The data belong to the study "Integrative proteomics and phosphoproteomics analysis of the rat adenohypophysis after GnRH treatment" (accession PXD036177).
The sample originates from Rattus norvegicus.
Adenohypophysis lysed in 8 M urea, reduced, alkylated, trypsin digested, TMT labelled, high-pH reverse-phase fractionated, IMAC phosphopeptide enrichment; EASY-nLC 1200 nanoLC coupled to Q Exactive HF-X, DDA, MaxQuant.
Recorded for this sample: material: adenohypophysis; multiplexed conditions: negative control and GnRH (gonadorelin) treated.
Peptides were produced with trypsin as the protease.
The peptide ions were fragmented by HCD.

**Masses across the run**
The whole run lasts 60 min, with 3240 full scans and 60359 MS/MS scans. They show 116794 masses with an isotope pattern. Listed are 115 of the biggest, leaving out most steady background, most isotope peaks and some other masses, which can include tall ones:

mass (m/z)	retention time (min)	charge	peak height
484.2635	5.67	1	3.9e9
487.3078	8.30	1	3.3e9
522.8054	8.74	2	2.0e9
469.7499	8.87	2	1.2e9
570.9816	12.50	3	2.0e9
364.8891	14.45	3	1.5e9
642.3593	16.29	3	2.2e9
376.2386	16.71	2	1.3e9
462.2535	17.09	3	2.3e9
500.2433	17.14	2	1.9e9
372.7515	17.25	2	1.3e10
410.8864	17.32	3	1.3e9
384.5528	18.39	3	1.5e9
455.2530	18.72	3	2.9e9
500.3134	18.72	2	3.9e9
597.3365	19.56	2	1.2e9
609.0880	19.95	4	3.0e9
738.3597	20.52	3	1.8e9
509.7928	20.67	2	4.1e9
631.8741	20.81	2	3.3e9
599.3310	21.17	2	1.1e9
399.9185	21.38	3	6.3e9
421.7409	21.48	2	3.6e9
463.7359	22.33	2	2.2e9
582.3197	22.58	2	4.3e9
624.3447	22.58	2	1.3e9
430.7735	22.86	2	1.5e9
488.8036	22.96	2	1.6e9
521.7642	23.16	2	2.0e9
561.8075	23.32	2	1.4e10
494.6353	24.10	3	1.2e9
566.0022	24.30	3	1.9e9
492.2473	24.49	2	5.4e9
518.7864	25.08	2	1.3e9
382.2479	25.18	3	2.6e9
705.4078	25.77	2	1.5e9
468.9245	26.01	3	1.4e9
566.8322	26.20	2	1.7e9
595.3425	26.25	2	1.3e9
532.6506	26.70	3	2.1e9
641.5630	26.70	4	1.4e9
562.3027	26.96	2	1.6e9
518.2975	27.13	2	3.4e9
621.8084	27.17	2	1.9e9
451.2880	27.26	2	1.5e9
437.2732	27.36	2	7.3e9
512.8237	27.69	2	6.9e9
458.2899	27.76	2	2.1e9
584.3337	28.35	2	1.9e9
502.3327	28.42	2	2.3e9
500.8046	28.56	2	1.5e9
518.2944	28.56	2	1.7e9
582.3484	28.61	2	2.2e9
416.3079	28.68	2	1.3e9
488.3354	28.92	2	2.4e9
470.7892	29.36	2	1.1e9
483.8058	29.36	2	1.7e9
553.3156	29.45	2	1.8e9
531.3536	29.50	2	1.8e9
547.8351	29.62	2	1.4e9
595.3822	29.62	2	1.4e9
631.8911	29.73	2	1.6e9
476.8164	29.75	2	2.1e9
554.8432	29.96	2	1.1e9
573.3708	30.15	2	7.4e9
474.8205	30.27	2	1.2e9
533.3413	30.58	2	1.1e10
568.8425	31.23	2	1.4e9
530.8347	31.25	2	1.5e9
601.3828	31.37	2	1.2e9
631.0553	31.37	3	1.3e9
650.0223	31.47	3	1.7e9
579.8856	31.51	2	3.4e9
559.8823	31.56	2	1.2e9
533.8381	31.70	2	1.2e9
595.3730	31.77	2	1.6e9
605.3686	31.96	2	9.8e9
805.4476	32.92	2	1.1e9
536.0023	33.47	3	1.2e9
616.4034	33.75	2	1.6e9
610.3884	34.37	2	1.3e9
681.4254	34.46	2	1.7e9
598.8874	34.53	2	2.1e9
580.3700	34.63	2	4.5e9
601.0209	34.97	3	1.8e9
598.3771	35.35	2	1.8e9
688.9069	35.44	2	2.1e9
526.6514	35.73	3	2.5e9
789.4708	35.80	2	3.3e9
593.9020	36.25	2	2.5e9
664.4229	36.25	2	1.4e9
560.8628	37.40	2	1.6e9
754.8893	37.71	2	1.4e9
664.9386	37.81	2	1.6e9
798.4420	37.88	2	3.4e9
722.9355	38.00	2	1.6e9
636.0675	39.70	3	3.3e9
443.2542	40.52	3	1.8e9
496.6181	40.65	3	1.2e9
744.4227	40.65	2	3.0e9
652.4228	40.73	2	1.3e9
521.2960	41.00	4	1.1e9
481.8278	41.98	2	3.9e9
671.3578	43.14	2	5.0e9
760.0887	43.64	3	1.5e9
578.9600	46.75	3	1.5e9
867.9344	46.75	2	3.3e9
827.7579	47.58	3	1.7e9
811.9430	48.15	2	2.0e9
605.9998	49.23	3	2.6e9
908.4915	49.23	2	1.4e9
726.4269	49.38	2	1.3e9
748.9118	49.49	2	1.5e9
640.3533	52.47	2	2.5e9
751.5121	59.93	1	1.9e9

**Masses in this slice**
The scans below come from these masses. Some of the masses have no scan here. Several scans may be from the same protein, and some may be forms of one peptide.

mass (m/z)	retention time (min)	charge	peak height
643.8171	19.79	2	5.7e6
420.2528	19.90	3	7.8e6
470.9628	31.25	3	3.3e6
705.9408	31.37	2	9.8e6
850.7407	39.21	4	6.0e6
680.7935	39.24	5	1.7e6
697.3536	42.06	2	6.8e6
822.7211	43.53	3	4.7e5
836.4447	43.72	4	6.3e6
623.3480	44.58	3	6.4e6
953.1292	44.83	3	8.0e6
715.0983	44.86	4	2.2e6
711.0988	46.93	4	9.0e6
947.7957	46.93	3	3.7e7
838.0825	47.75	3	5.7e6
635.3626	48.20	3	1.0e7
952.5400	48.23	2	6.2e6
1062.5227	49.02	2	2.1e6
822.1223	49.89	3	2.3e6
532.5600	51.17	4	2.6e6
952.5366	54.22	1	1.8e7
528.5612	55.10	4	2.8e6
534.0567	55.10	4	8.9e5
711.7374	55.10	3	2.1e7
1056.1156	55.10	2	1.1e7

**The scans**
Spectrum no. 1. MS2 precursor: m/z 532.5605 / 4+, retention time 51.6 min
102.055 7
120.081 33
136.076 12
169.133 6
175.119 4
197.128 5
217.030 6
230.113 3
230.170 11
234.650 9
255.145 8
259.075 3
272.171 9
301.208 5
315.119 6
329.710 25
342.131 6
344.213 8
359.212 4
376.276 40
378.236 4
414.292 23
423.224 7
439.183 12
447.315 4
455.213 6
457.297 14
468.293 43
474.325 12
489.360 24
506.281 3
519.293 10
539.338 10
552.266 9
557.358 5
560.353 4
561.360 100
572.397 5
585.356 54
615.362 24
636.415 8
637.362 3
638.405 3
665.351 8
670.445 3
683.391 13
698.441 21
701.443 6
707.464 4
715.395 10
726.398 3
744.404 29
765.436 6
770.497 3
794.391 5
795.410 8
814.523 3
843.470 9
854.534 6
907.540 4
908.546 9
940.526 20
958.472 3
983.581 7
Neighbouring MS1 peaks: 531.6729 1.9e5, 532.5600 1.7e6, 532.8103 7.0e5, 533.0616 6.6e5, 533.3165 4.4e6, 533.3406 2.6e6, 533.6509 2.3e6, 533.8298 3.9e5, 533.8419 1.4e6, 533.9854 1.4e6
Assigned peaks: 376.276 = y1 +K(tmt) | 489.360 = y2 +L | 765.436 = y4 +EM(ox) | 715.395 = y10++ | 344.213 = b1 +(tmt)-N | 457.297 = b2 +L | 585.356 = b3 +Q | 698.441 = b4 +I | 572.397 = y3-CH4SO | 701.443 = y4-CH4SO | 814.523 = y5-CH4SO | 683.391 = y10-CH4SO++ | 557.358 = a3 | 670.445 = a4 | 342.131 = int. PED | 439.183 = int. PPED | 455.213 = int. PEDL | 552.266 = int. PPEDL | 665.351 = int. PPEDLI | 102.055 = E immonium | 230.170 = tag ion
ID: (tmt)-NLQIPPEDLIEM(ox)LK(tmt) (prob. 0.99)

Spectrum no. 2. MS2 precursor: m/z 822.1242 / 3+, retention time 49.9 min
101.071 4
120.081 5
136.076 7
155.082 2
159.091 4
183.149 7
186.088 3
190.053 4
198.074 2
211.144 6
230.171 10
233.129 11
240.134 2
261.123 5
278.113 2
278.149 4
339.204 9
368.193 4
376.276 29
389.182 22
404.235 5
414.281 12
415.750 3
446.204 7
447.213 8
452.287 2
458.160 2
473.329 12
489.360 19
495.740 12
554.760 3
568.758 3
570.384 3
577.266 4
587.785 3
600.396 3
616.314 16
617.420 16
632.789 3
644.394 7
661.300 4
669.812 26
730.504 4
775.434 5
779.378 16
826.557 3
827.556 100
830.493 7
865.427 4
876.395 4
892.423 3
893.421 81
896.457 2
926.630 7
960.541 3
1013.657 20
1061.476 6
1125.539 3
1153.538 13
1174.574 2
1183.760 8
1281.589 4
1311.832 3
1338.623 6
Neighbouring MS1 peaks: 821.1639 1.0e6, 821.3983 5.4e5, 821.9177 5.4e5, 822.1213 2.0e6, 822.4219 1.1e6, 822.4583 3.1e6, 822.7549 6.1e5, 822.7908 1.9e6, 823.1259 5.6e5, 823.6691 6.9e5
Assigned peaks: 376.276 = y1 +K(tmt) | 489.360 = y2 +L | 617.420 = y3 +Q | 730.504 = y4 +L | 827.556 = y5 +P | 414.281 = y5++ | 926.630 = y6 +V | 1013.657 = y7 +S | 1183.760 = y9 +GI | 1311.832 = y10 +Q | 404.235 = b2 +(tmt)-SS | 616.314 = b4 +PD | 779.378 = b5 +Y | 893.421 = b6 +N | 1153.538 = b8 +PY | 1281.589 = b9 +Q | 1338.623 = b10 +G | 600.396 = y3-NH3 | 876.395 = b6-NH3 | 865.427 = a6 | 1125.539 = a8 | 183.149 = int. PL-CO | 186.088 = int. QG | 211.144 = int. PL | 233.129 = int. PY-CO | 261.123 = int. PY | 278.113 = int. YN | 339.204 = int. PLQ | 389.182 = int. PYQ | 446.204 = int. PYQG | 452.287 = int. PLQL | 101.071 = Q immonium | 136.076 = Y immonium | 230.171 = tag ion
ID: (tmt)-SSPDYNPYQGISVPLQLK(tmt) (prob. 0.99)

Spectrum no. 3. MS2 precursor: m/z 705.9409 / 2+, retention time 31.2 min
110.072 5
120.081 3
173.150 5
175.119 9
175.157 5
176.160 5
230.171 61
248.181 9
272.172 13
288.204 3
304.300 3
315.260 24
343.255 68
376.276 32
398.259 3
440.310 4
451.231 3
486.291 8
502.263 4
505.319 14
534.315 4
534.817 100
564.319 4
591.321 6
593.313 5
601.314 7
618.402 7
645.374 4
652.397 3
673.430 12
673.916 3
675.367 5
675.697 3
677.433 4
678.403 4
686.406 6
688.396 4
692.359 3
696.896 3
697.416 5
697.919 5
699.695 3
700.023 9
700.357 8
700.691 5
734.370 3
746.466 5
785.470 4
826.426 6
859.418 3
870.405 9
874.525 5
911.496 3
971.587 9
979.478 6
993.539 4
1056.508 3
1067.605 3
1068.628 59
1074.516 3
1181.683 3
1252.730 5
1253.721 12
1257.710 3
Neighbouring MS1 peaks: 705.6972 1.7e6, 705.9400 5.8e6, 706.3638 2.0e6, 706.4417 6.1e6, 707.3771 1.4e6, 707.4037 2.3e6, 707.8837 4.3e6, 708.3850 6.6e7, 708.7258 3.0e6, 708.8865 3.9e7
Assigned peaks: 376.276 = y1 +K(tmt) | 505.319 = y2 +E | 618.402 = y3 +I | 746.466 = y4 +Q | 874.525 = y5 +Q | 971.587 = y6 +P | 486.291 = y6++ | 1068.628 = y7 +P | 534.817 = y7++ | 343.255 = b1 +(tmt)-L | 440.310 = b2 +P | 315.260 = a1 | 451.231 = int. PPQQ | 564.319 = int. PPQQI | 230.171 = tag ion
ID: (tmt)-LPPQQIEK(tmt) (prob. 0.99)

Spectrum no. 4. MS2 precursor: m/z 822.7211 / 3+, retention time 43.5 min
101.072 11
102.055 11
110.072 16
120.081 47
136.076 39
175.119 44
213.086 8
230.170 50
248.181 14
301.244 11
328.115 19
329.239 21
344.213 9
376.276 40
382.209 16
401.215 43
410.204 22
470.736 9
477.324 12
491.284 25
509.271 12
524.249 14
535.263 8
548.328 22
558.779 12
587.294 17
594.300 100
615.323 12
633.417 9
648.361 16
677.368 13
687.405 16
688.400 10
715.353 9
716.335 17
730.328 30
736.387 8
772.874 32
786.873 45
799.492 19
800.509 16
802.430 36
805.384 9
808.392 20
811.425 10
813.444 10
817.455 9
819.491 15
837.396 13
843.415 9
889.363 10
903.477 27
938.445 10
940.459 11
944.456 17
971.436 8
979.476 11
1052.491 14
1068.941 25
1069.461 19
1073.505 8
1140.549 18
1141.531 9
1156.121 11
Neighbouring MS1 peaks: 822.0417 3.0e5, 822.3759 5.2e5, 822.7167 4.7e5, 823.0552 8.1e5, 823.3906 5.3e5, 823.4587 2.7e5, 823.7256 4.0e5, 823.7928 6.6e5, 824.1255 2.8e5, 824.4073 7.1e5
Assigned peaks: 175.119 = y1 +R | 401.215 = y3 +PE | 587.294 = y4 +W | 715.353 = y5 +Q | 843.415 = y6 +Q | 944.456 = y7 +T | 1073.505 = y8 +E | 344.213 = b1 +(tmt)-N | 491.284 = b2 +F | 687.405 = b4 +PV | 802.430 = b5 +D | 903.477 = b6 +T | 328.115 = int. PDD | 101.072 = Q immonium | 102.055 = E immonium | 120.081 = F immonium | 136.076 = Y immonium | 230.170 = tag ion
ID: (tmt)-NFPVDTPDDYETQQWPER (prob. 0.99)

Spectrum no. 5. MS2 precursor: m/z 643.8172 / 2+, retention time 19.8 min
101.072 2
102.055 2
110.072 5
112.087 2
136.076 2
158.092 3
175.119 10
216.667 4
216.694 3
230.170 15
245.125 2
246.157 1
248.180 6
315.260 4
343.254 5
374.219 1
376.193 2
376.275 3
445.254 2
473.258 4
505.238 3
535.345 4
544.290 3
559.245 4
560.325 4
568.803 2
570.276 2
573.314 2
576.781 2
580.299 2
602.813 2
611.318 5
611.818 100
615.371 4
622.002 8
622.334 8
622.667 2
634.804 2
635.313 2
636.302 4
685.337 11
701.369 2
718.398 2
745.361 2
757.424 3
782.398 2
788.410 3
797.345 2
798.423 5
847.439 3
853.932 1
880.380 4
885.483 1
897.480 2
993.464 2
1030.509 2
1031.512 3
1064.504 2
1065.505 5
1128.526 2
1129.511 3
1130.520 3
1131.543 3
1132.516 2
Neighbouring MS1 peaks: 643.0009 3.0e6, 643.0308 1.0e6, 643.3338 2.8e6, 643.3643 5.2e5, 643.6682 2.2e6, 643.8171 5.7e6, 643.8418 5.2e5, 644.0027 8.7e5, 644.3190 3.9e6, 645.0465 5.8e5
Assigned peaks: 175.119 = y1 +R | 376.193 = y3 +NS | 505.238 = y4 +E | 797.345 = y6 +YE | 343.254 = b1 +(tmt)-L | 782.398 = b4 +M(ox)YE | 158.092 = y1-NH3 | 245.125 = y2-NH3 | 880.380 = y7-CH4SO | 718.398 = b4-CH4SO | 847.439 = b5-CH4SO | 315.260 = a1 | 611.818 = precursor-CH4SO++ | 102.055 = E immonium | 112.087 = R-NH3 immonium | 136.076 = Y immonium | 230.170 = tag ion
ID: (tmt)-LM(ox)YEENSR (prob. 0.80) / something else (prob. 0.20)

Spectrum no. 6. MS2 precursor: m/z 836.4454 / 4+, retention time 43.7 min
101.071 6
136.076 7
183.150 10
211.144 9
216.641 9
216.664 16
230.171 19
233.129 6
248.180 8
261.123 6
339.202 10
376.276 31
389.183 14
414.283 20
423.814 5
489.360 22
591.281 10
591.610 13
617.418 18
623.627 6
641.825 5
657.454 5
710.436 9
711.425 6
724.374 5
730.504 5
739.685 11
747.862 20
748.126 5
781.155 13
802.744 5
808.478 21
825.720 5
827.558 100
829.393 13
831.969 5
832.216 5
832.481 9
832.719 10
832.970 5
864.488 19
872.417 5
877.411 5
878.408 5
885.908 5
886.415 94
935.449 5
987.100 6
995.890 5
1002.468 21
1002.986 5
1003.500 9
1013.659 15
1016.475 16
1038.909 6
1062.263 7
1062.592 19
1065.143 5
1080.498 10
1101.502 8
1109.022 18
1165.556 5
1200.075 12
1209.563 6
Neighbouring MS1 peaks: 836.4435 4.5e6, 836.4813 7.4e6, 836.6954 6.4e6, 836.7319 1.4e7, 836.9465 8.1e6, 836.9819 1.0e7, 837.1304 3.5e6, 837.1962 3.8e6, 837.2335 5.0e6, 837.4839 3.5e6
Relative to scan 2, the neutral mass is about 878.40 Da heavier. Recurring here: that scan's y1, y2, y3, y4, y5, y5++ and y7.
Assigned peaks: 376.276 = y1 +K(tmt) | 489.360 = y2 +L | 617.418 = y3 +Q | 730.504 = y4 +L | 827.558 = y5 +P | 414.283 = y5++ | 1013.659 = y7 +SV | 641.825 = b9++ | 747.862 = b11++ +PD | 829.393 = b12++ +Y | 886.415 = b13++ +N | 591.281 = b13+++ | 623.627 = b14+++ +P | 1016.475 = b15++ +Y | 1080.498 = b16++ +Q | 1109.022 = b17++ +G | 739.685 = b17+++ | 1165.556 = b18++ +I | 832.481 = b5-H2O | 877.411 = b13-H2O++ | 1200.075 = b19-H2O++ | 183.150 = int. PL-CO | 211.144 = int. PL | 233.129 = int. PY-CO | 261.123 = int. PY | 339.202 = int. PLQ | 389.183 = int. PYQ | 101.071 = Q immonium | 136.076 = Y immonium | 230.171 = tag ion | 591.610 = b13+++ isotope
ID: (tmt)-QQAHREESSPDYNPYQGISVPLQLK(tmt) (prob. 0.99)

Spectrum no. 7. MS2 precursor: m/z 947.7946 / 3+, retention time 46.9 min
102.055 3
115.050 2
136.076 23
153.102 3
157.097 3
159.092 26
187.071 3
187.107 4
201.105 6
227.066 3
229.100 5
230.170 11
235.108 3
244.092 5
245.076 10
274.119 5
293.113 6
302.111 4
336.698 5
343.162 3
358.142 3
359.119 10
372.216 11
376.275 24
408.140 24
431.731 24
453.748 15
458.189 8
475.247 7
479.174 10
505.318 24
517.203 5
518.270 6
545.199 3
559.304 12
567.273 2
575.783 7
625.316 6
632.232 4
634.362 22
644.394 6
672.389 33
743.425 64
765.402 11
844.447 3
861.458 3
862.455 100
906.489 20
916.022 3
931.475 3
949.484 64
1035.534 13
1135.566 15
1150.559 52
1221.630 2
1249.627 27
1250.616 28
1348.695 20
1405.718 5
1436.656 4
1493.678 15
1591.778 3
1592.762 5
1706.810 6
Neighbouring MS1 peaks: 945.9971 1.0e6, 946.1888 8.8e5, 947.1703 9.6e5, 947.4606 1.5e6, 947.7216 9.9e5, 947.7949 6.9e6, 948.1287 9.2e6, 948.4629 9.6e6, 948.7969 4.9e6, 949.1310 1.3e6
Assigned peaks: 376.275 = y1 +K(tmt) | 505.318 = y2 +E | 634.362 = y3 +E | 765.402 = y4 +M | 862.455 = y5 +P | 431.731 = y5++ | 949.484 = y6 +S | 475.247 = y6++ | 1135.566 = y7 +W | 1436.656 = y10 +GED | 1493.678 = y11 +G | 559.304 = b3 +(tmt)-TNN | 672.389 = b4 +I | 743.425 = b5 +A | 906.489 = b6 +Y | 1035.534 = b7 +E | 1150.559 = b8 +D | 1249.627 = b9 +V | 1348.695 = b10 +V | 1405.718 = b11 +G | 1591.778 = b13 +GE | 1706.810 = b14 +D | 844.447 = y5-H2O | 931.475 = y6-H2O | 644.394 = a4 | 1221.630 = a9 | 115.050 = int. GG | 157.097 = int. VG | 187.071 = int. GE | 201.105 = int. PM-CO | 227.066 = int. ED-H2O | 229.100 = int. PM | 235.108 = int. AY | 244.092 = int. GGE | 245.076 = int. ED | 274.119 = int. WS | 293.113 = int. YE | 343.162 = int. VGGE | 358.142 = int. PME | 359.119 = int. GGED | 408.140 = int. YED | 479.174 = int. AYED | 102.055 = E immonium | 136.076 = Y immonium | 159.092 = W immonium | 230.170 = tag ion
ID: (tmt)-TNNIAYEDVVGGEDWSPMEEK(tmt) (prob. 0.99)

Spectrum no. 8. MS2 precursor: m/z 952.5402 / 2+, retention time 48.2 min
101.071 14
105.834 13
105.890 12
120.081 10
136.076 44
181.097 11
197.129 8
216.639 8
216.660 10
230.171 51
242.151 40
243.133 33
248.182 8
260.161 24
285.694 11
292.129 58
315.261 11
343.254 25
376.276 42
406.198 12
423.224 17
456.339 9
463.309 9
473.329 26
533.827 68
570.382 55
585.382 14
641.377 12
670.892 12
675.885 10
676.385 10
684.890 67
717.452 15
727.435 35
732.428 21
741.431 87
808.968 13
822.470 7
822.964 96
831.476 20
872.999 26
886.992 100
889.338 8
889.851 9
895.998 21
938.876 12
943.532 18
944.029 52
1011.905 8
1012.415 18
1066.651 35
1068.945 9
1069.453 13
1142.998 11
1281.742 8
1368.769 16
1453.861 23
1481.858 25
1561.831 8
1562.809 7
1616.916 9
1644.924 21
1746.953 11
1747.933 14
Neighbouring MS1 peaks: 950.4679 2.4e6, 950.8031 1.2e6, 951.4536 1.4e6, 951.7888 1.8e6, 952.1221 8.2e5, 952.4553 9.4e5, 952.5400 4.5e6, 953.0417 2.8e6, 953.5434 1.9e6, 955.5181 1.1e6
Assigned peaks: 260.161 = y2 +QL | 423.224 = y3 +Y | 1561.831 = y13 | 343.254 = b1 +(tmt)-L | 456.339 = b2 +L | 585.382 = b3 +E | 1066.651 = b7 | 533.827 = b7++ | 1281.742 = b9 +SQ | 641.377 = b9++ | 1368.769 = b10 +S | 684.890 = b10++ | 1481.858 = b11 +I | 741.431 = b11++ | 1644.924 = b12 +Y | 822.964 = b12++ | 886.992 = b13++ +Q | 242.151 = y2-H2O | 243.133 = y2-NH3 | 406.198 = y3-NH3 | 675.885 = b10-H2O++ | 732.428 = b11-H2O++ | 315.261 = a1 | 1453.861 = a11 | 1616.916 = a12 | 943.532 = precursor-H2O++ | 944.029 = precursor-NH3++ | 292.129 = int. YQ | 101.071 = Q immonium | 136.076 = Y immonium | 230.171 = tag ion | 676.385 = b10-H2O++ isotope
ID: (tmt)-LLERPLDSQSIYQL (prob. 0.99)

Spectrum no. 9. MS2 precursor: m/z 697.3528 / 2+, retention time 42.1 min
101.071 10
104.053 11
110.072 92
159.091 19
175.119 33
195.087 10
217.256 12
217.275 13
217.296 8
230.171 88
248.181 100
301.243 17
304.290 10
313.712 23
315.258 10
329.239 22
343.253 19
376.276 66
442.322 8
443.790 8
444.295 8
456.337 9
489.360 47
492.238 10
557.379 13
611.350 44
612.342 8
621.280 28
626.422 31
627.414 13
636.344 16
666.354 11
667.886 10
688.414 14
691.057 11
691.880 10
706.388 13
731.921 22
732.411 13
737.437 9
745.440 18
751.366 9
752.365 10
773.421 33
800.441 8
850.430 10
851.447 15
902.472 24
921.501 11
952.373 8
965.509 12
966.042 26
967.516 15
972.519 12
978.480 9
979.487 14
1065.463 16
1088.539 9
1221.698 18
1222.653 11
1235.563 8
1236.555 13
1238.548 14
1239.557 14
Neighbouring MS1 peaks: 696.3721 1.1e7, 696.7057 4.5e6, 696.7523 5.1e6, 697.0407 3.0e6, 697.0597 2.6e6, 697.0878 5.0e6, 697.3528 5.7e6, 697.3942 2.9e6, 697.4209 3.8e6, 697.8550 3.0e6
Assigned peaks: 175.119 = y1 +R | 492.238 = y3 +WM | 621.280 = y4 +E | 952.373 = y7 +SED | 1065.463 = y8 +L | 329.239 = b1 +(tmt)-V | 442.322 = b2 +L | 773.421 = b5 +SED | 902.472 = b6 +E | 1088.539 = b7 +W | 301.243 = a1 | 104.053 = M immonium | 159.091 = W immonium | 230.171 = tag ion
ID: (tmt)-VLSEDEWMR (prob. 0.99)

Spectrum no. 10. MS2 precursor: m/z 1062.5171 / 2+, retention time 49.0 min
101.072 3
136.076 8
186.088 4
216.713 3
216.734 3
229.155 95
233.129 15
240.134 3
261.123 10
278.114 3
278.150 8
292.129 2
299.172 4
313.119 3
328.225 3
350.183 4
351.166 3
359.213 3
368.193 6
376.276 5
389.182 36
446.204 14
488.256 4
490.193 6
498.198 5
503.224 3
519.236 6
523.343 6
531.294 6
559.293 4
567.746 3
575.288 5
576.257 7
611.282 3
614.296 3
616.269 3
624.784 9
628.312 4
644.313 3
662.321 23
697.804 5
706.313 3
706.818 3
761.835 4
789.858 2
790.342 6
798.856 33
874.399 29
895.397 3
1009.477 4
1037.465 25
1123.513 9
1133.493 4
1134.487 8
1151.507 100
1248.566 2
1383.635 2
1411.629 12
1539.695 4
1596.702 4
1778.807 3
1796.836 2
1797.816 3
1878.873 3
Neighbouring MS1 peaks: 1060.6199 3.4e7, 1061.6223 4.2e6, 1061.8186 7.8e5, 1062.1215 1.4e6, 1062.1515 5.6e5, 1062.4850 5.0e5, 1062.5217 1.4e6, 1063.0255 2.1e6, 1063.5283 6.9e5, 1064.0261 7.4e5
Assigned peaks: 229.155 = y2 +PL | 328.225 = y3 +V | 359.213 = b1 +(tmt)-E | 488.256 = b2 +E | 575.288 = b3 +S | 662.321 = b4 +S | 874.399 = b6 +PD | 1037.465 = b7 +Y | 1151.507 = b8 +N | 1248.566 = b9 +P | 1411.629 = b10 +Y | 1539.695 = b11 +Q | 1596.702 = b12 +G | 1796.836 = b14 +IS | 644.313 = b4-H2O | 1133.493 = b8-H2O | 1134.487 = b8-NH3 | 1778.807 = b14-H2O | 1878.873 = b15-NH3 | 1123.513 = a8 | 1383.635 = a10 | 186.088 = int. QG | 233.129 = int. PY-CO | 261.123 = int. PY | 278.114 = int. YN | 292.129 = int. YQ | 299.172 = int. QGI | 389.182 = int. PYQ | 446.204 = int. PYQG | 490.193 = int. PDYN | 503.224 = int. NPYQ | 559.293 = int. PYQGI | 101.072 = Q immonium | 136.076 = Y immonium
ID: (tmt)-EESSPDYNPYQGISVPL (prob. 0.90)

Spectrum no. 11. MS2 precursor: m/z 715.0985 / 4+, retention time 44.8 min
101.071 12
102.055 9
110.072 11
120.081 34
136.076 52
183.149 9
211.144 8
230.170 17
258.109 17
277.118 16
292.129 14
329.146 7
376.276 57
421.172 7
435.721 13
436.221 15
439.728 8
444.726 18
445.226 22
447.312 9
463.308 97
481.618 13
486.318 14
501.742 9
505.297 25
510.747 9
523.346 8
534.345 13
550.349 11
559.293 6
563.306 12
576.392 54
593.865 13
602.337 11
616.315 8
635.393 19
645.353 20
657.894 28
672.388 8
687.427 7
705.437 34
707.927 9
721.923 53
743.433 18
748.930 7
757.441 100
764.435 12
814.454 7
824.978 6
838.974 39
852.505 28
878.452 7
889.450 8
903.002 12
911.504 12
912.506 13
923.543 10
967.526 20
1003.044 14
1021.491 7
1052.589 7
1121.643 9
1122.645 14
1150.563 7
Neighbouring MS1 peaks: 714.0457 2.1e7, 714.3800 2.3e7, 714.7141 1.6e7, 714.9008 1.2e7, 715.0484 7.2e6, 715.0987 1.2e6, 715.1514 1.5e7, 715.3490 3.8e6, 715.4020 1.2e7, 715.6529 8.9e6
Relative to scan 7, this peptide measures about 16.00 Da heavier. Recurring here: scan 7's b3, b4, b5, b8 and y1. Moved by the same mass, divided by the ion's charge: that scan's y5 to 878.452, y5++ to 439.728.
Assigned peaks: 376.276 = y1 +K(tmt) | 878.452 = y5 | 439.728 = y5++ | 559.293 = b3 +(tmt)-TNN | 672.388 = b4 +I | 743.433 = b5 +A | 1150.563 = b8 +YED | 814.454 = y5-CH4SO | 889.450 = b6-NH3 | 102.055 = E immonium | 136.076 = Y immonium | 230.170 = tag ion
ID: (tmt)-TNNIAYEDVVGGEDWSPM(ox)EEK(tmt) (prob. 0.90)

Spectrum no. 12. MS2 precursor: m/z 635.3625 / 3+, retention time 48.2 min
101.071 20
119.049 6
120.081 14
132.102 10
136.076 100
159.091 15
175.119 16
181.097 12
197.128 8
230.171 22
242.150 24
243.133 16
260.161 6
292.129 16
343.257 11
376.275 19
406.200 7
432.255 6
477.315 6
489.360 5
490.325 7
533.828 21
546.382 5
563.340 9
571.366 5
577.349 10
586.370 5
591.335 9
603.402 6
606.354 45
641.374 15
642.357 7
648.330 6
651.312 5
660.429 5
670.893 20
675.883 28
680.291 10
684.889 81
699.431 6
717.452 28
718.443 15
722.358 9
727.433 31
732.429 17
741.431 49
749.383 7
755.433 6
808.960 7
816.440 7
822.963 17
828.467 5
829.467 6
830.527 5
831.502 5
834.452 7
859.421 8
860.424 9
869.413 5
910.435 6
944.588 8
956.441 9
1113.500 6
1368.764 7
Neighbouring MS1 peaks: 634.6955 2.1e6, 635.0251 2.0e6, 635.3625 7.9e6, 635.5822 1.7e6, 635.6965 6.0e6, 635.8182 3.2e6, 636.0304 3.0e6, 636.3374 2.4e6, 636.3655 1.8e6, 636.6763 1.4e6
The same neutral mass as scan 8, in a different charge state and at about the same time. Recurring here: scan 8's b1, b7++, b9++, b10, b10++, b11++, b12++ and y2.
Assigned peaks: 132.102 = y1 +L | 260.161 = y2 +Q | 343.257 = b1 +(tmt)-L | 533.828 = b7++ | 577.349 = b8++ +S | 641.374 = b9++ +Q | 1368.764 = b10 +S | 684.889 = b10++ | 741.431 = b11++ +I | 822.963 = b12++ +Y | 242.150 = y2-H2O | 243.133 = y2-NH3 | 406.200 = y3-NH3 | 675.883 = b10-H2O++ | 732.429 = b11-H2O++ | 292.129 = int. YQ | 101.071 = Q immonium | 136.076 = Y immonium | 230.171 = tag ion
ID: (tmt)-LLERPLDSQSIYQL (prob. 0.99)

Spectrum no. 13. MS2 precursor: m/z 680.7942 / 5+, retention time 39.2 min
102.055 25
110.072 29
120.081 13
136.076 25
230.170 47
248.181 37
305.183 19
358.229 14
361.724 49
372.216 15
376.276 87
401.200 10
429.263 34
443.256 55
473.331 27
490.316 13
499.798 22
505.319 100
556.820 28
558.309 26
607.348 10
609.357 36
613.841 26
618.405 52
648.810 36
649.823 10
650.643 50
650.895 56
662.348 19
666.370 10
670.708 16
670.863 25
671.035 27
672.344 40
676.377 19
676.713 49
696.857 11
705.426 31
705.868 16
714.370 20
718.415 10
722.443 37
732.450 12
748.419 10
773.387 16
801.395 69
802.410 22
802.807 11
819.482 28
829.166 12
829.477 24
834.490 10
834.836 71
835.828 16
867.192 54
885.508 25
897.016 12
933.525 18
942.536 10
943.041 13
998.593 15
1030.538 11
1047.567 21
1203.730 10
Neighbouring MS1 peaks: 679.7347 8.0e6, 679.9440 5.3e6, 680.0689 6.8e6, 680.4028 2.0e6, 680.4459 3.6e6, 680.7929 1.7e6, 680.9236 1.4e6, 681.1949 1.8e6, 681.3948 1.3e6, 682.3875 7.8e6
Assigned peaks: 376.276 = y1 +K(tmt) | 505.319 = y2 +E | 618.405 = y3 +L | 732.450 = y4 +N | 834.836 = y16+++ | 867.192 = y17+++ +P | 358.229 = b1 +(tmt)-Q | 429.263 = b2 +A | 558.309 = b3 +E | 801.395 = b5 +NE | 102.055 = E immonium | 136.076 = Y immonium | 230.170 = tag ion
ID: (tmt)-QAENEPPSALK(tmt)ENK(tmt)PYALNLEK(tmt) (prob. 0.90)

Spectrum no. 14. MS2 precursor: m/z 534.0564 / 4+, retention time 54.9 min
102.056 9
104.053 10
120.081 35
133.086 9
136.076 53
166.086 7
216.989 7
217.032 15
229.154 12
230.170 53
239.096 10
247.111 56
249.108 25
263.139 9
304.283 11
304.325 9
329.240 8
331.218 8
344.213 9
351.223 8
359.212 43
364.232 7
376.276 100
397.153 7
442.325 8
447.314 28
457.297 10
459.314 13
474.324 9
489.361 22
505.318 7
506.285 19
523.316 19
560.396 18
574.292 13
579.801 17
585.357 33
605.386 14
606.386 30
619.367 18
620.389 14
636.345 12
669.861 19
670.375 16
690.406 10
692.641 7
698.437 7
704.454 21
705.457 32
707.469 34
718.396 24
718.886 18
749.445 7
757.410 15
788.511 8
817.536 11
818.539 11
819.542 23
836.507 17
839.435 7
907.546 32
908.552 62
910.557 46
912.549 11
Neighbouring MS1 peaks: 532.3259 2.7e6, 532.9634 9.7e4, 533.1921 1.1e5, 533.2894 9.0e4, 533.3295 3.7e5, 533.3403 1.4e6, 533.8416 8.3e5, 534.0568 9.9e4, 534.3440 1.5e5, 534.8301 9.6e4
Against scan 1, the neutral mass is about 5.98 Da heavier. Recurring here: that scan's b1, b2, b3, b4, y1 and y2. Moved by the same mass, divided by the ion's charge: that scan's y10++ to 718.396.
Assigned peaks: 376.276 = y1 +K(tmt) | 489.361 = y2 +L | 749.445 = y4 +EM | 669.861 = y9++ | 718.396 = y10++ +P | 344.213 = b1 +(tmt)-N | 457.297 = b2 +L | 585.357 = b3 +Q | 698.437 = b4 +I | 102.056 = E immonium | 104.053 = M immonium | 230.170 = tag ion
ID: (tmt)-NLQIPPEDLIEMLK(tmt) with a sodium ion in place of a proton (+21.982 Da); the site is not settled (prob. 0.90)

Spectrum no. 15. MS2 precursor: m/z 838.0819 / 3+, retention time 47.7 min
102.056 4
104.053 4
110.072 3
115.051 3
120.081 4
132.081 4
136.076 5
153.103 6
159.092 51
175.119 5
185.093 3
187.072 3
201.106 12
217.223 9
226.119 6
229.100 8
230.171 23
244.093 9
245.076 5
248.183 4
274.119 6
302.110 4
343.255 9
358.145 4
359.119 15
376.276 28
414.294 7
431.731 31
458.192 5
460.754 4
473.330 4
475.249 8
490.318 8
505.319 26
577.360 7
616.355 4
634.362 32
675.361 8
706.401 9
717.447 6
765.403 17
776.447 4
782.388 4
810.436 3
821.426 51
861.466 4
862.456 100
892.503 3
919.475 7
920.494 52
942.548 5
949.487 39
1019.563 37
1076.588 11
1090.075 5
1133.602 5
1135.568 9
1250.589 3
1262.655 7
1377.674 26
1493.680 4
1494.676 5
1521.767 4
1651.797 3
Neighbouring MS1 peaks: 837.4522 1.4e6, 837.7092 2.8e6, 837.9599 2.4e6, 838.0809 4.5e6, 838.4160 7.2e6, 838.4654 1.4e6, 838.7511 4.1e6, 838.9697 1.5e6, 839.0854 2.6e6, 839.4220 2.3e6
Compared with scan 7, this peptide measures about 329.14 Da lighter. Recurring here: scan 7's y3, y4, y5, y5++, y6, y6++, y7 and y11. Shifted by that mass: that scan's b4 to 343.255 (b1 here), b5 to 414.294 (b2 here), b6 to 577.360 (b3 here), b7 to 706.401 (b4 here), b8 to 821.426 (b5 here).
Assigned peaks: 376.276 = y1 +K(tmt) | 505.319 = y2 +E | 634.362 = y3 +E | 765.403 = y4 +M | 862.456 = y5 +P | 431.731 = y5++ | 949.487 = y6 +S | 475.249 = y6++ | 1135.568 = y7 +W | 1250.589 = y8 +D | 1493.680 = y11 +GGE | 343.255 = b1 +(tmt)-I | 414.294 = b2 +A | 577.360 = b3 +Y | 706.401 = b4 +E | 821.426 = b5 +D | 920.494 = b6 +V | 1019.563 = b7 +V | 1076.588 = b8 +G | 1133.602 = b9 +G | 1262.655 = b10 +E | 1377.674 = b11 +D | 616.355 = y3-H2O | 892.503 = a6 | 115.051 = int. GG | 185.093 = int. SP | 187.072 = int. GE | 201.106 = int. PM-CO | 229.100 = int. PM | 244.093 = int. GGE | 245.076 = int. ED | 274.119 = int. WS | 358.145 = int. PME | 359.119 = int. GGED | 102.056 = E immonium | 104.053 = M immonium | 136.076 = Y immonium | 159.092 = W immonium | 230.171 = tag ion | 1494.676 = y11 isotope
ID: (tmt)-IAYEDVVGGEDWSPMEEK(tmt) (prob. 0.99)

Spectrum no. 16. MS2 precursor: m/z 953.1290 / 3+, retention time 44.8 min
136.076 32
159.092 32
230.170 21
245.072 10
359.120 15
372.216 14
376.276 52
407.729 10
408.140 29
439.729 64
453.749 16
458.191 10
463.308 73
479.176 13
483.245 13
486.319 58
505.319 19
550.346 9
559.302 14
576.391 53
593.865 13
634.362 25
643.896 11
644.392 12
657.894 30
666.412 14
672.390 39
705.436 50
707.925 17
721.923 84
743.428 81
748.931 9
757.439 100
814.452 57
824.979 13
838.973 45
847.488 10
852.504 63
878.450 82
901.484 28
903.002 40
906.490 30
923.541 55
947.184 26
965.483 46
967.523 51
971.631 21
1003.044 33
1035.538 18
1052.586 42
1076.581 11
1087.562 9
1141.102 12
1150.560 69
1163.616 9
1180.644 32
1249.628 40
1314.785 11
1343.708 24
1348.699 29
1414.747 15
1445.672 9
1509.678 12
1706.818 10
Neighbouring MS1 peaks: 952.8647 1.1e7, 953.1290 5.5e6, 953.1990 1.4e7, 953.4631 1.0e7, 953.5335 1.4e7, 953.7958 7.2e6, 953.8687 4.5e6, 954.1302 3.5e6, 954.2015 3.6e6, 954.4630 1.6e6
Same neutral mass as scan 11, at another charge and at about the same time. Shared peaks include scan 11's b3, b4, b5, b8, y1, y5 and y5++.
Assigned peaks: 376.276 = y1 +K(tmt) | 505.319 = y2 +E | 634.362 = y3 +E | 878.450 = y5 +PM(ox) | 439.729 = y5++ | 965.483 = y6 +S | 483.245 = y6++ | 1509.678 = y11 | 559.302 = b3 +(tmt)-TNN | 672.390 = b4 +I | 743.428 = b5 +A | 906.490 = b6 +Y | 1035.538 = b7 +E | 1150.560 = b8 +D | 1249.628 = b9 +V | 1348.699 = b10 +V | 1706.818 = b14 | 814.452 = y5-CH4SO | 407.729 = y5-CH4SO++ | 901.484 = y6-CH4SO | 1087.562 = y7-CH4SO | 1445.672 = y11-CH4SO | 644.392 = a4 | 359.120 = int. GGED | 408.140 = int. YED | 479.176 = int. AYED | 136.076 = Y immonium | 159.092 = W immonium | 230.170 = tag ion
ID: (tmt)-TNNIAYEDVVGGEDWSPM(ox)EEK(tmt) (prob. 0.99)

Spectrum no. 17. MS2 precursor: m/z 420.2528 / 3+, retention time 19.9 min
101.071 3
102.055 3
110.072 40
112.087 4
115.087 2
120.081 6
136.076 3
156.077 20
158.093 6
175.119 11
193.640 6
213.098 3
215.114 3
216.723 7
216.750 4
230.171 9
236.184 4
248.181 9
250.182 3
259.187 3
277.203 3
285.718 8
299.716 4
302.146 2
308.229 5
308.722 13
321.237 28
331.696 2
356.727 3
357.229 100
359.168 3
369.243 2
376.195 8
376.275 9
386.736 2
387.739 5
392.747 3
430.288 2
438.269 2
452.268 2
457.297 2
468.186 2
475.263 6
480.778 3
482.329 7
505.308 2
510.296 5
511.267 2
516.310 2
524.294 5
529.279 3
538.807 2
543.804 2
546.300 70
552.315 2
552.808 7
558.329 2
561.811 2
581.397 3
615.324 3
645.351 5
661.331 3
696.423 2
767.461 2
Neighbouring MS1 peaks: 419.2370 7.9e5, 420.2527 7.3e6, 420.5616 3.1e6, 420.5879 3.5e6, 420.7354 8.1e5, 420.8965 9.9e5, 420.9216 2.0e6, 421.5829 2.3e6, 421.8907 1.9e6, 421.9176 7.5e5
Assigned peaks: 175.119 = y1 +R | 376.195 = y4 +GSG | 475.263 = y5 +V | 546.300 = y6 +A | 661.331 = y7 +N(deam) | 193.640 = b1++ +(tmt)-R | 250.182 = b2++ +L | 299.716 = b3++ +V | 357.229 = b4++ +N(deam) | 392.747 = b5++ +A | 158.093 = y1-NH3 | 215.114 = y2-NH3 | 302.146 = y3-NH3 | 359.168 = y4-NH3 | 529.279 = y6-NH3 | 482.329 = b2-NH3 | 581.397 = b3-NH3 | 696.423 = b4-NH3 | 767.461 = b5-NH3 | 505.308 = b8-H2O++ | 112.087 = R-NH3 immonium | 230.171 = tag ion
ID: (tmt)-RLVN(deam)AVGSGR (prob. 0.99)

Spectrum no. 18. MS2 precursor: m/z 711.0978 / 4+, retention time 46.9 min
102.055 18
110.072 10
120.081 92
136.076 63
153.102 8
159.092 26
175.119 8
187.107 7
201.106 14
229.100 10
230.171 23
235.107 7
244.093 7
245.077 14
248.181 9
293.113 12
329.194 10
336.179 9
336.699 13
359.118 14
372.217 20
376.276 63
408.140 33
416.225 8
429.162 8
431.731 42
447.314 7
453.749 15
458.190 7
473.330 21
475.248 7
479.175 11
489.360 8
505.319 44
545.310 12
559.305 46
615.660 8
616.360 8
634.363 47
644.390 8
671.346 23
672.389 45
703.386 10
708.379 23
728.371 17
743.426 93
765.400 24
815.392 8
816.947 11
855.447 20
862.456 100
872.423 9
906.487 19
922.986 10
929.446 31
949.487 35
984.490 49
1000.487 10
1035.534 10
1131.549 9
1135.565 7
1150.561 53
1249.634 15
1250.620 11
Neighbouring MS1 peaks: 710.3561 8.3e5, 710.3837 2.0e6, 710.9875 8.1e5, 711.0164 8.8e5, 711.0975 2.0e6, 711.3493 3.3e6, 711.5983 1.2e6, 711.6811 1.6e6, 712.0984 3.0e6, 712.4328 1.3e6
The same neutral mass as scan 7, at another charge and at about the same time. The peaks in common include scan 7's y2, y3, y4, y5, y5++, y6, y6++ and y7.
Assigned peaks: 376.276 = y1 +K(tmt) | 505.319 = y2 +E | 634.363 = y3 +E | 765.400 = y4 +M | 862.456 = y5 +P | 431.731 = y5++ | 949.487 = y6 +S | 475.248 = y6++ | 1135.565 = y7 +W | 559.305 = b3 +(tmt)-TNN | 672.389 = b4 +I | 743.426 = b5 +A | 906.487 = b6 +Y | 1035.534 = b7 +E | 1150.561 = b8 +D | 1249.634 = b9 +V | 644.390 = a4 | 201.106 = int. PM-CO | 229.100 = int. PM | 235.107 = int. AY | 244.093 = int. GGE | 245.077 = int. ED | 293.113 = int. YE | 359.118 = int. GGED | 408.140 = int. YED | 479.175 = int. AYED | 102.055 = E immonium | 136.076 = Y immonium | 159.092 = W immonium | 230.171 = tag ion
ID: (tmt)-TNNIAYEDVVGGEDWSPMEEK(tmt) (prob. 0.99)

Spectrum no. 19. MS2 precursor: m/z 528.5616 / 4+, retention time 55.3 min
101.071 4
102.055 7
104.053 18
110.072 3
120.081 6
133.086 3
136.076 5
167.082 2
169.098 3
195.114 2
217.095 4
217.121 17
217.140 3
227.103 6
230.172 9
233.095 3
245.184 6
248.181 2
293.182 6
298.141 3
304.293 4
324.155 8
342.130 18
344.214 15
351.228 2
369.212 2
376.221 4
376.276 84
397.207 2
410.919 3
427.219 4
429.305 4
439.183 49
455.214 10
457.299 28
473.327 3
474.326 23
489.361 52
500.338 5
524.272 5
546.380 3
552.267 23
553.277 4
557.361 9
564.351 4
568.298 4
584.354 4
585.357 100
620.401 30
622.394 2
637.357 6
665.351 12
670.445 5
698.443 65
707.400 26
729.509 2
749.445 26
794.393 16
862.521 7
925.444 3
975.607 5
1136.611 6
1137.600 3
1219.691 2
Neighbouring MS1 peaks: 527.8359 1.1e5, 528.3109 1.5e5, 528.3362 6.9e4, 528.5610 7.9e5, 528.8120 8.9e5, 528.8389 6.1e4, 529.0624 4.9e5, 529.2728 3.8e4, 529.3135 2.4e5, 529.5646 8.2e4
Relative to scan 1, this peptide measures about 16.00 Da lighter. Shared peaks include that scan's b1, b2, b3, b4, y1 and y2. Moved by the same mass, divided by the ion's charge: scan 1's y4 to 749.445, y10++ to 707.400.
Assigned peaks: 376.276 = y1 +K(tmt) | 489.361 = y2 +L | 245.184 = y2++ | 620.401 = y3 +M | 749.445 = y4 +E | 862.521 = y5 +I | 975.607 = y6 +L | 1219.691 = y8 +ED | 707.400 = y10++ +PP | 344.214 = b1 +(tmt)-N | 457.299 = b2 +L | 585.357 = b3 +Q | 698.443 = b4 +I | 1136.611 = b8 | 429.305 = a2 | 557.361 = a3 | 670.445 = a4 | 195.114 = int. PP | 227.103 = int. PE | 324.155 = int. PPE | 342.130 = int. PED | 439.183 = int. PPED | 455.214 = int. PEDL | 552.267 = int. PPEDL | 568.298 = int. PEDLI | 665.351 = int. PPEDLI | 101.071 = Q immonium | 102.055 = E immonium | 104.053 = M immonium | 230.172 = tag ion
ID: (tmt)-NLQIPPEDLIEMLK(tmt) (prob. 0.99)

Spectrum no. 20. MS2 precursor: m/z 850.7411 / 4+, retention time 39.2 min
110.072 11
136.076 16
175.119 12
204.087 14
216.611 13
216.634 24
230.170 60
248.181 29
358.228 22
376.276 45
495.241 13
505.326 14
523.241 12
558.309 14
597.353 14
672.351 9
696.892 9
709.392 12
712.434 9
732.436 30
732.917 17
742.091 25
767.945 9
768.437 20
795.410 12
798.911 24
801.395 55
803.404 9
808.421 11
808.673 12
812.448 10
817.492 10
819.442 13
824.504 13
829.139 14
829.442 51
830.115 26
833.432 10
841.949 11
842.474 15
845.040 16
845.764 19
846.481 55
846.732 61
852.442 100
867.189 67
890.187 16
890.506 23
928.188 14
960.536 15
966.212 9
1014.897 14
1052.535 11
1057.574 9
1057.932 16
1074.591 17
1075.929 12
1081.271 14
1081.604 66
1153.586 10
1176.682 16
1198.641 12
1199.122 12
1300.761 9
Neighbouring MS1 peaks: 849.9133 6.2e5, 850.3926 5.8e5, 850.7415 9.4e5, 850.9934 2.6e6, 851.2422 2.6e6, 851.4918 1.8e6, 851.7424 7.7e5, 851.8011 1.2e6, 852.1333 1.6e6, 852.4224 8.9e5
Same neutral mass as scan 13, at another charge and at about the same time. Recurring here: scan 13's b1, b3, b5, y1, y2, y4 and y17+++.
Assigned peaks: 376.276 = y1 +K(tmt) | 505.326 = y2 +E | 732.436 = y4 +NL | 1176.682 = y8 | 824.504 = y10++ +NK(tmt) | 867.189 = y17+++ | 1014.897 = y21+++ | 358.228 = b1 +(tmt)-Q | 558.309 = b3 +AE | 672.351 = b4 +N | 801.395 = b5 +E | 1153.586 = b9 | 812.448 = b11++ +LK(tmt) | 742.091 = b14+++ +ENK(tmt) | 928.188 = b19+++ | 846.481 = precursor-NH3++++ | 136.076 = Y immonium | 230.170 = tag ion | 846.732 = precursor-NH3++++ isotope
ID: (tmt)-QAENEPPSALK(tmt)ENK(tmt)PYALNLEK(tmt) (prob. 0.99)

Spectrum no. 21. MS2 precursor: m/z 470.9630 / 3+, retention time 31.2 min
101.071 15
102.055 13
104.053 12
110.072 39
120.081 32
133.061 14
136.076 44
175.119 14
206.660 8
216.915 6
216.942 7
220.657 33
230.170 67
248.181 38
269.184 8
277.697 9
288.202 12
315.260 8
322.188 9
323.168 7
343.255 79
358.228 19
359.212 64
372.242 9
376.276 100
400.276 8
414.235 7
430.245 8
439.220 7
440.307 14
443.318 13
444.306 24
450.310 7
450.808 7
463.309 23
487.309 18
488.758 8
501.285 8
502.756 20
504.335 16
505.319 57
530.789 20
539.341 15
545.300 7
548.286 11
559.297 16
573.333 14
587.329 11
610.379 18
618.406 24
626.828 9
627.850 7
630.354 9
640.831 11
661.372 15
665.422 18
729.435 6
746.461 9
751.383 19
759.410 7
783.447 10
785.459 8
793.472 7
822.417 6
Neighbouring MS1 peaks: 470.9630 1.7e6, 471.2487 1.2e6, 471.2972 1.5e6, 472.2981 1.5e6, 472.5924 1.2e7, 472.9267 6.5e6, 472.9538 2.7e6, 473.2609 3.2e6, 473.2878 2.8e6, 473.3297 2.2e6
The same neutral mass as scan 3, at another charge and at about the same time. Recurring here: scan 3's b1, b2, y1, y2, y3 and y4.
Assigned peaks: 376.276 = y1 +K(tmt) | 505.319 = y2 +E | 618.406 = y3 +I | 746.461 = y4 +Q | 343.255 = b1 +(tmt)-L | 440.307 = b2 +P | 665.422 = b4 +PQ | 793.472 = b5 +Q | 487.309 = y2-H2O | 729.435 = y4-NH3 | 315.260 = a1 | 101.071 = Q immonium | 102.055 = E immonium | 230.170 = tag ion
ID: (tmt)-LPPQQIEK(tmt) (prob. 0.99)

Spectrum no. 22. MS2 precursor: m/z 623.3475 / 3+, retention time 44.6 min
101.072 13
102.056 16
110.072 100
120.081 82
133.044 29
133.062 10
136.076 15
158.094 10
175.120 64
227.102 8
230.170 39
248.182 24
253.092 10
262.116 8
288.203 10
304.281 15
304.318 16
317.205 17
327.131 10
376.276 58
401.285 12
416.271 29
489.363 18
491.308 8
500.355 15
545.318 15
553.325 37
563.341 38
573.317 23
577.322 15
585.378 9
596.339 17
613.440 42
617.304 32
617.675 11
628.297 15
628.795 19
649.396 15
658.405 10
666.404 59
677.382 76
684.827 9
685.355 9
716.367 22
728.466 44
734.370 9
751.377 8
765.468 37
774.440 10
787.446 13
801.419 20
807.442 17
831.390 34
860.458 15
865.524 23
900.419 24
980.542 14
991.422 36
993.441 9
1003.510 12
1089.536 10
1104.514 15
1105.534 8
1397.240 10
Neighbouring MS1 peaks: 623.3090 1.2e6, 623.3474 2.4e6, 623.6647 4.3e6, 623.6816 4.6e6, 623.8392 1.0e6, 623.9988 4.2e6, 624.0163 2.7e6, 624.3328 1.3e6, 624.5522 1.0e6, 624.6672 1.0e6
Assigned peaks: 175.120 = y1 +R | 288.203 = y2 +I | 401.285 = y3 +L | 500.355 = y4 +V | 613.440 = y5 +L | 728.466 = y6 +D | 865.524 = y7 +H | 980.542 = y8 +D | 596.339 = y10++ +PN | 317.205 = b1 +(tmt)-S | 416.271 = b2 +V | 563.341 = b3 +F | 677.382 = b4 +N | 774.440 = b5 +P | 1003.510 = b7 +ND | 628.297 = b9++ +HD | 734.370 = b11++ +LV | 158.094 = y1-NH3 | 545.318 = b3-H2O | 617.675 = precursor-NH3+++ | 253.092 = int. DH | 327.131 = int. PND | 110.072 = H immonium | 120.081 = F immonium | 230.170 = tag ion | 628.795 = b9++ isotope
ID: (tmt)-SVFNPNDHDLVLIR (prob. 0.99)

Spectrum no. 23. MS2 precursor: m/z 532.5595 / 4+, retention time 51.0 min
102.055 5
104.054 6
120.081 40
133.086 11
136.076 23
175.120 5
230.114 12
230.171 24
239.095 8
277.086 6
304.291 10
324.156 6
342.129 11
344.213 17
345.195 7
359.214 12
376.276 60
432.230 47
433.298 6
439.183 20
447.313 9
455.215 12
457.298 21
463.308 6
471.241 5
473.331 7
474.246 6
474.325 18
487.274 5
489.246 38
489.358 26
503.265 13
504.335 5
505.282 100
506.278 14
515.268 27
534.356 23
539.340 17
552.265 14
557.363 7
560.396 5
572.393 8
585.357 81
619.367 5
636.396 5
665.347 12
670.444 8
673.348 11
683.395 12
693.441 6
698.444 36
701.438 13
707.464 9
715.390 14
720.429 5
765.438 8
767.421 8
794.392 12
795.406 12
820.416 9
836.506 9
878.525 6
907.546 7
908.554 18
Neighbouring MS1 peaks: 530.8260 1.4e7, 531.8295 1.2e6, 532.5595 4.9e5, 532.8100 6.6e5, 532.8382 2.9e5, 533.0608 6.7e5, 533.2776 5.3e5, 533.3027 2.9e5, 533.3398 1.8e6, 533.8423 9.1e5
Same precursor as scan 1. Shared peaks include that scan's b1, b2, b3, b4, y1, y2, y4 and y10++.
Assigned peaks: 376.276 = y1 +K(tmt) | 489.358 = y2 +L | 636.396 = y3 +M(ox) | 765.438 = y4 +E | 878.525 = y5 +I | 715.390 = y10++ | 344.213 = b1 +(tmt)-N | 457.298 = b2 +L | 585.357 = b3 +Q | 698.444 = b4 +I | 619.367 = y3-NH3 | 701.438 = y4-CH4SO | 683.395 = y10-CH4SO++ | 557.363 = a3 | 670.444 = a4 | 324.156 = int. PPE | 342.129 = int. PED | 439.183 = int. PPED | 455.215 = int. PEDL | 552.265 = int. PPEDL | 665.347 = int. PPEDLI | 102.055 = E immonium | 104.054 = M immonium | 230.171 = tag ion
ID: (tmt)-NLQIPPEDLIEM(ox)LK(tmt) (prob. 0.99)

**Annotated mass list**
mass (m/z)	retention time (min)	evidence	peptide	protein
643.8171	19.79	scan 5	(tmt)-LM(ox)YEENSR (uncertain)	Scg2, if the peptide is right
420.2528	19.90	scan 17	(tmt)-RLVN(deam)AVGSGR	Scg2
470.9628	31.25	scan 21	(tmt)-LPPQQIEK(tmt)	Capzb
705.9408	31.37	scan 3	(tmt)-LPPQQIEK(tmt)	Capzb
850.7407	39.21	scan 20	(tmt)-QAENEPPSALK(tmt)ENK(tmt)PYALNLEK(tmt)	Scg2
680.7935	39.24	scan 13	(tmt)-QAENEPPSALK(tmt)ENK(tmt)PYALNLEK(tmt)	Scg2
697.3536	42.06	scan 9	(tmt)-VLSEDEWMR	Scg2
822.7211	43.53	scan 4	(tmt)-NFPVDTPDDYETQQWPER	Scg2
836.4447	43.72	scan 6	(tmt)-QQAHREESSPDYNPYQGISVPLQLK(tmt)	Scg2
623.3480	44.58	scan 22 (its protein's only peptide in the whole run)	(tmt)-SVFNPNDHDLVLIR	Hgfac (rests on one peptide)
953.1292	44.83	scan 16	(tmt)-TNNIAYEDVVGGEDWSPM(ox)EEK(tmt)	Scg2
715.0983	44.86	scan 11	(tmt)-TNNIAYEDVVGGEDWSPM(ox)EEK(tmt)	Scg2
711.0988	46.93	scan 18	(tmt)-TNNIAYEDVVGGEDWSPMEEK(tmt)	Scg2
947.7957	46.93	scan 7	(tmt)-TNNIAYEDVVGGEDWSPMEEK(tmt)	Scg2
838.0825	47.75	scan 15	(tmt)-IAYEDVVGGEDWSPMEEK(tmt)	Scg2
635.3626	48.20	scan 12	(tmt)-LLERPLDSQSIYQL	Scg2
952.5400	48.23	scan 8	(tmt)-LLERPLDSQSIYQL	Scg2
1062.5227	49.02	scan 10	(tmt)-EESSPDYNPYQGISVPL	Scg2
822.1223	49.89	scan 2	(tmt)-SSPDYNPYQGISVPLQLK(tmt)	Scg2
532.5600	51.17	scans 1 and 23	(tmt)-NLQIPPEDLIEM(ox)LK(tmt)	Scg2
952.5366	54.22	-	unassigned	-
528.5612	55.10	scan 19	(tmt)-NLQIPPEDLIEMLK(tmt)	Scg2
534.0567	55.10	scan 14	(tmt)-NLQIPPEDLIEMLK(tmt) and a sodium ion in place of a proton (+21.982 Da), position not fixed by the fragments	Scg2
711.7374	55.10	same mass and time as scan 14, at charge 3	(tmt)-NLQIPPEDLIEMLK(tmt) plus a sodium ion in place of a proton (+21.982 Da), site not determined	Scg2
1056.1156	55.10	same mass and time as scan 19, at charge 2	(tmt)-NLQIPPEDLIEMLK(tmt)	Scg2

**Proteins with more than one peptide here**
- Scans 1, 2, 4, 6, 7, 8, 9, 10, 11, 12, 13, 14, 15, 16, 17, 18, 19, 20 and 23: 11 peptides of Secretogranin-2 (Scg2, P10362). These scans cover residues 67-91, 106-114, 122-161, 238-258, 318-327, 340-353 and 359-372 of its 619 residues. Scan 5 may belong here too.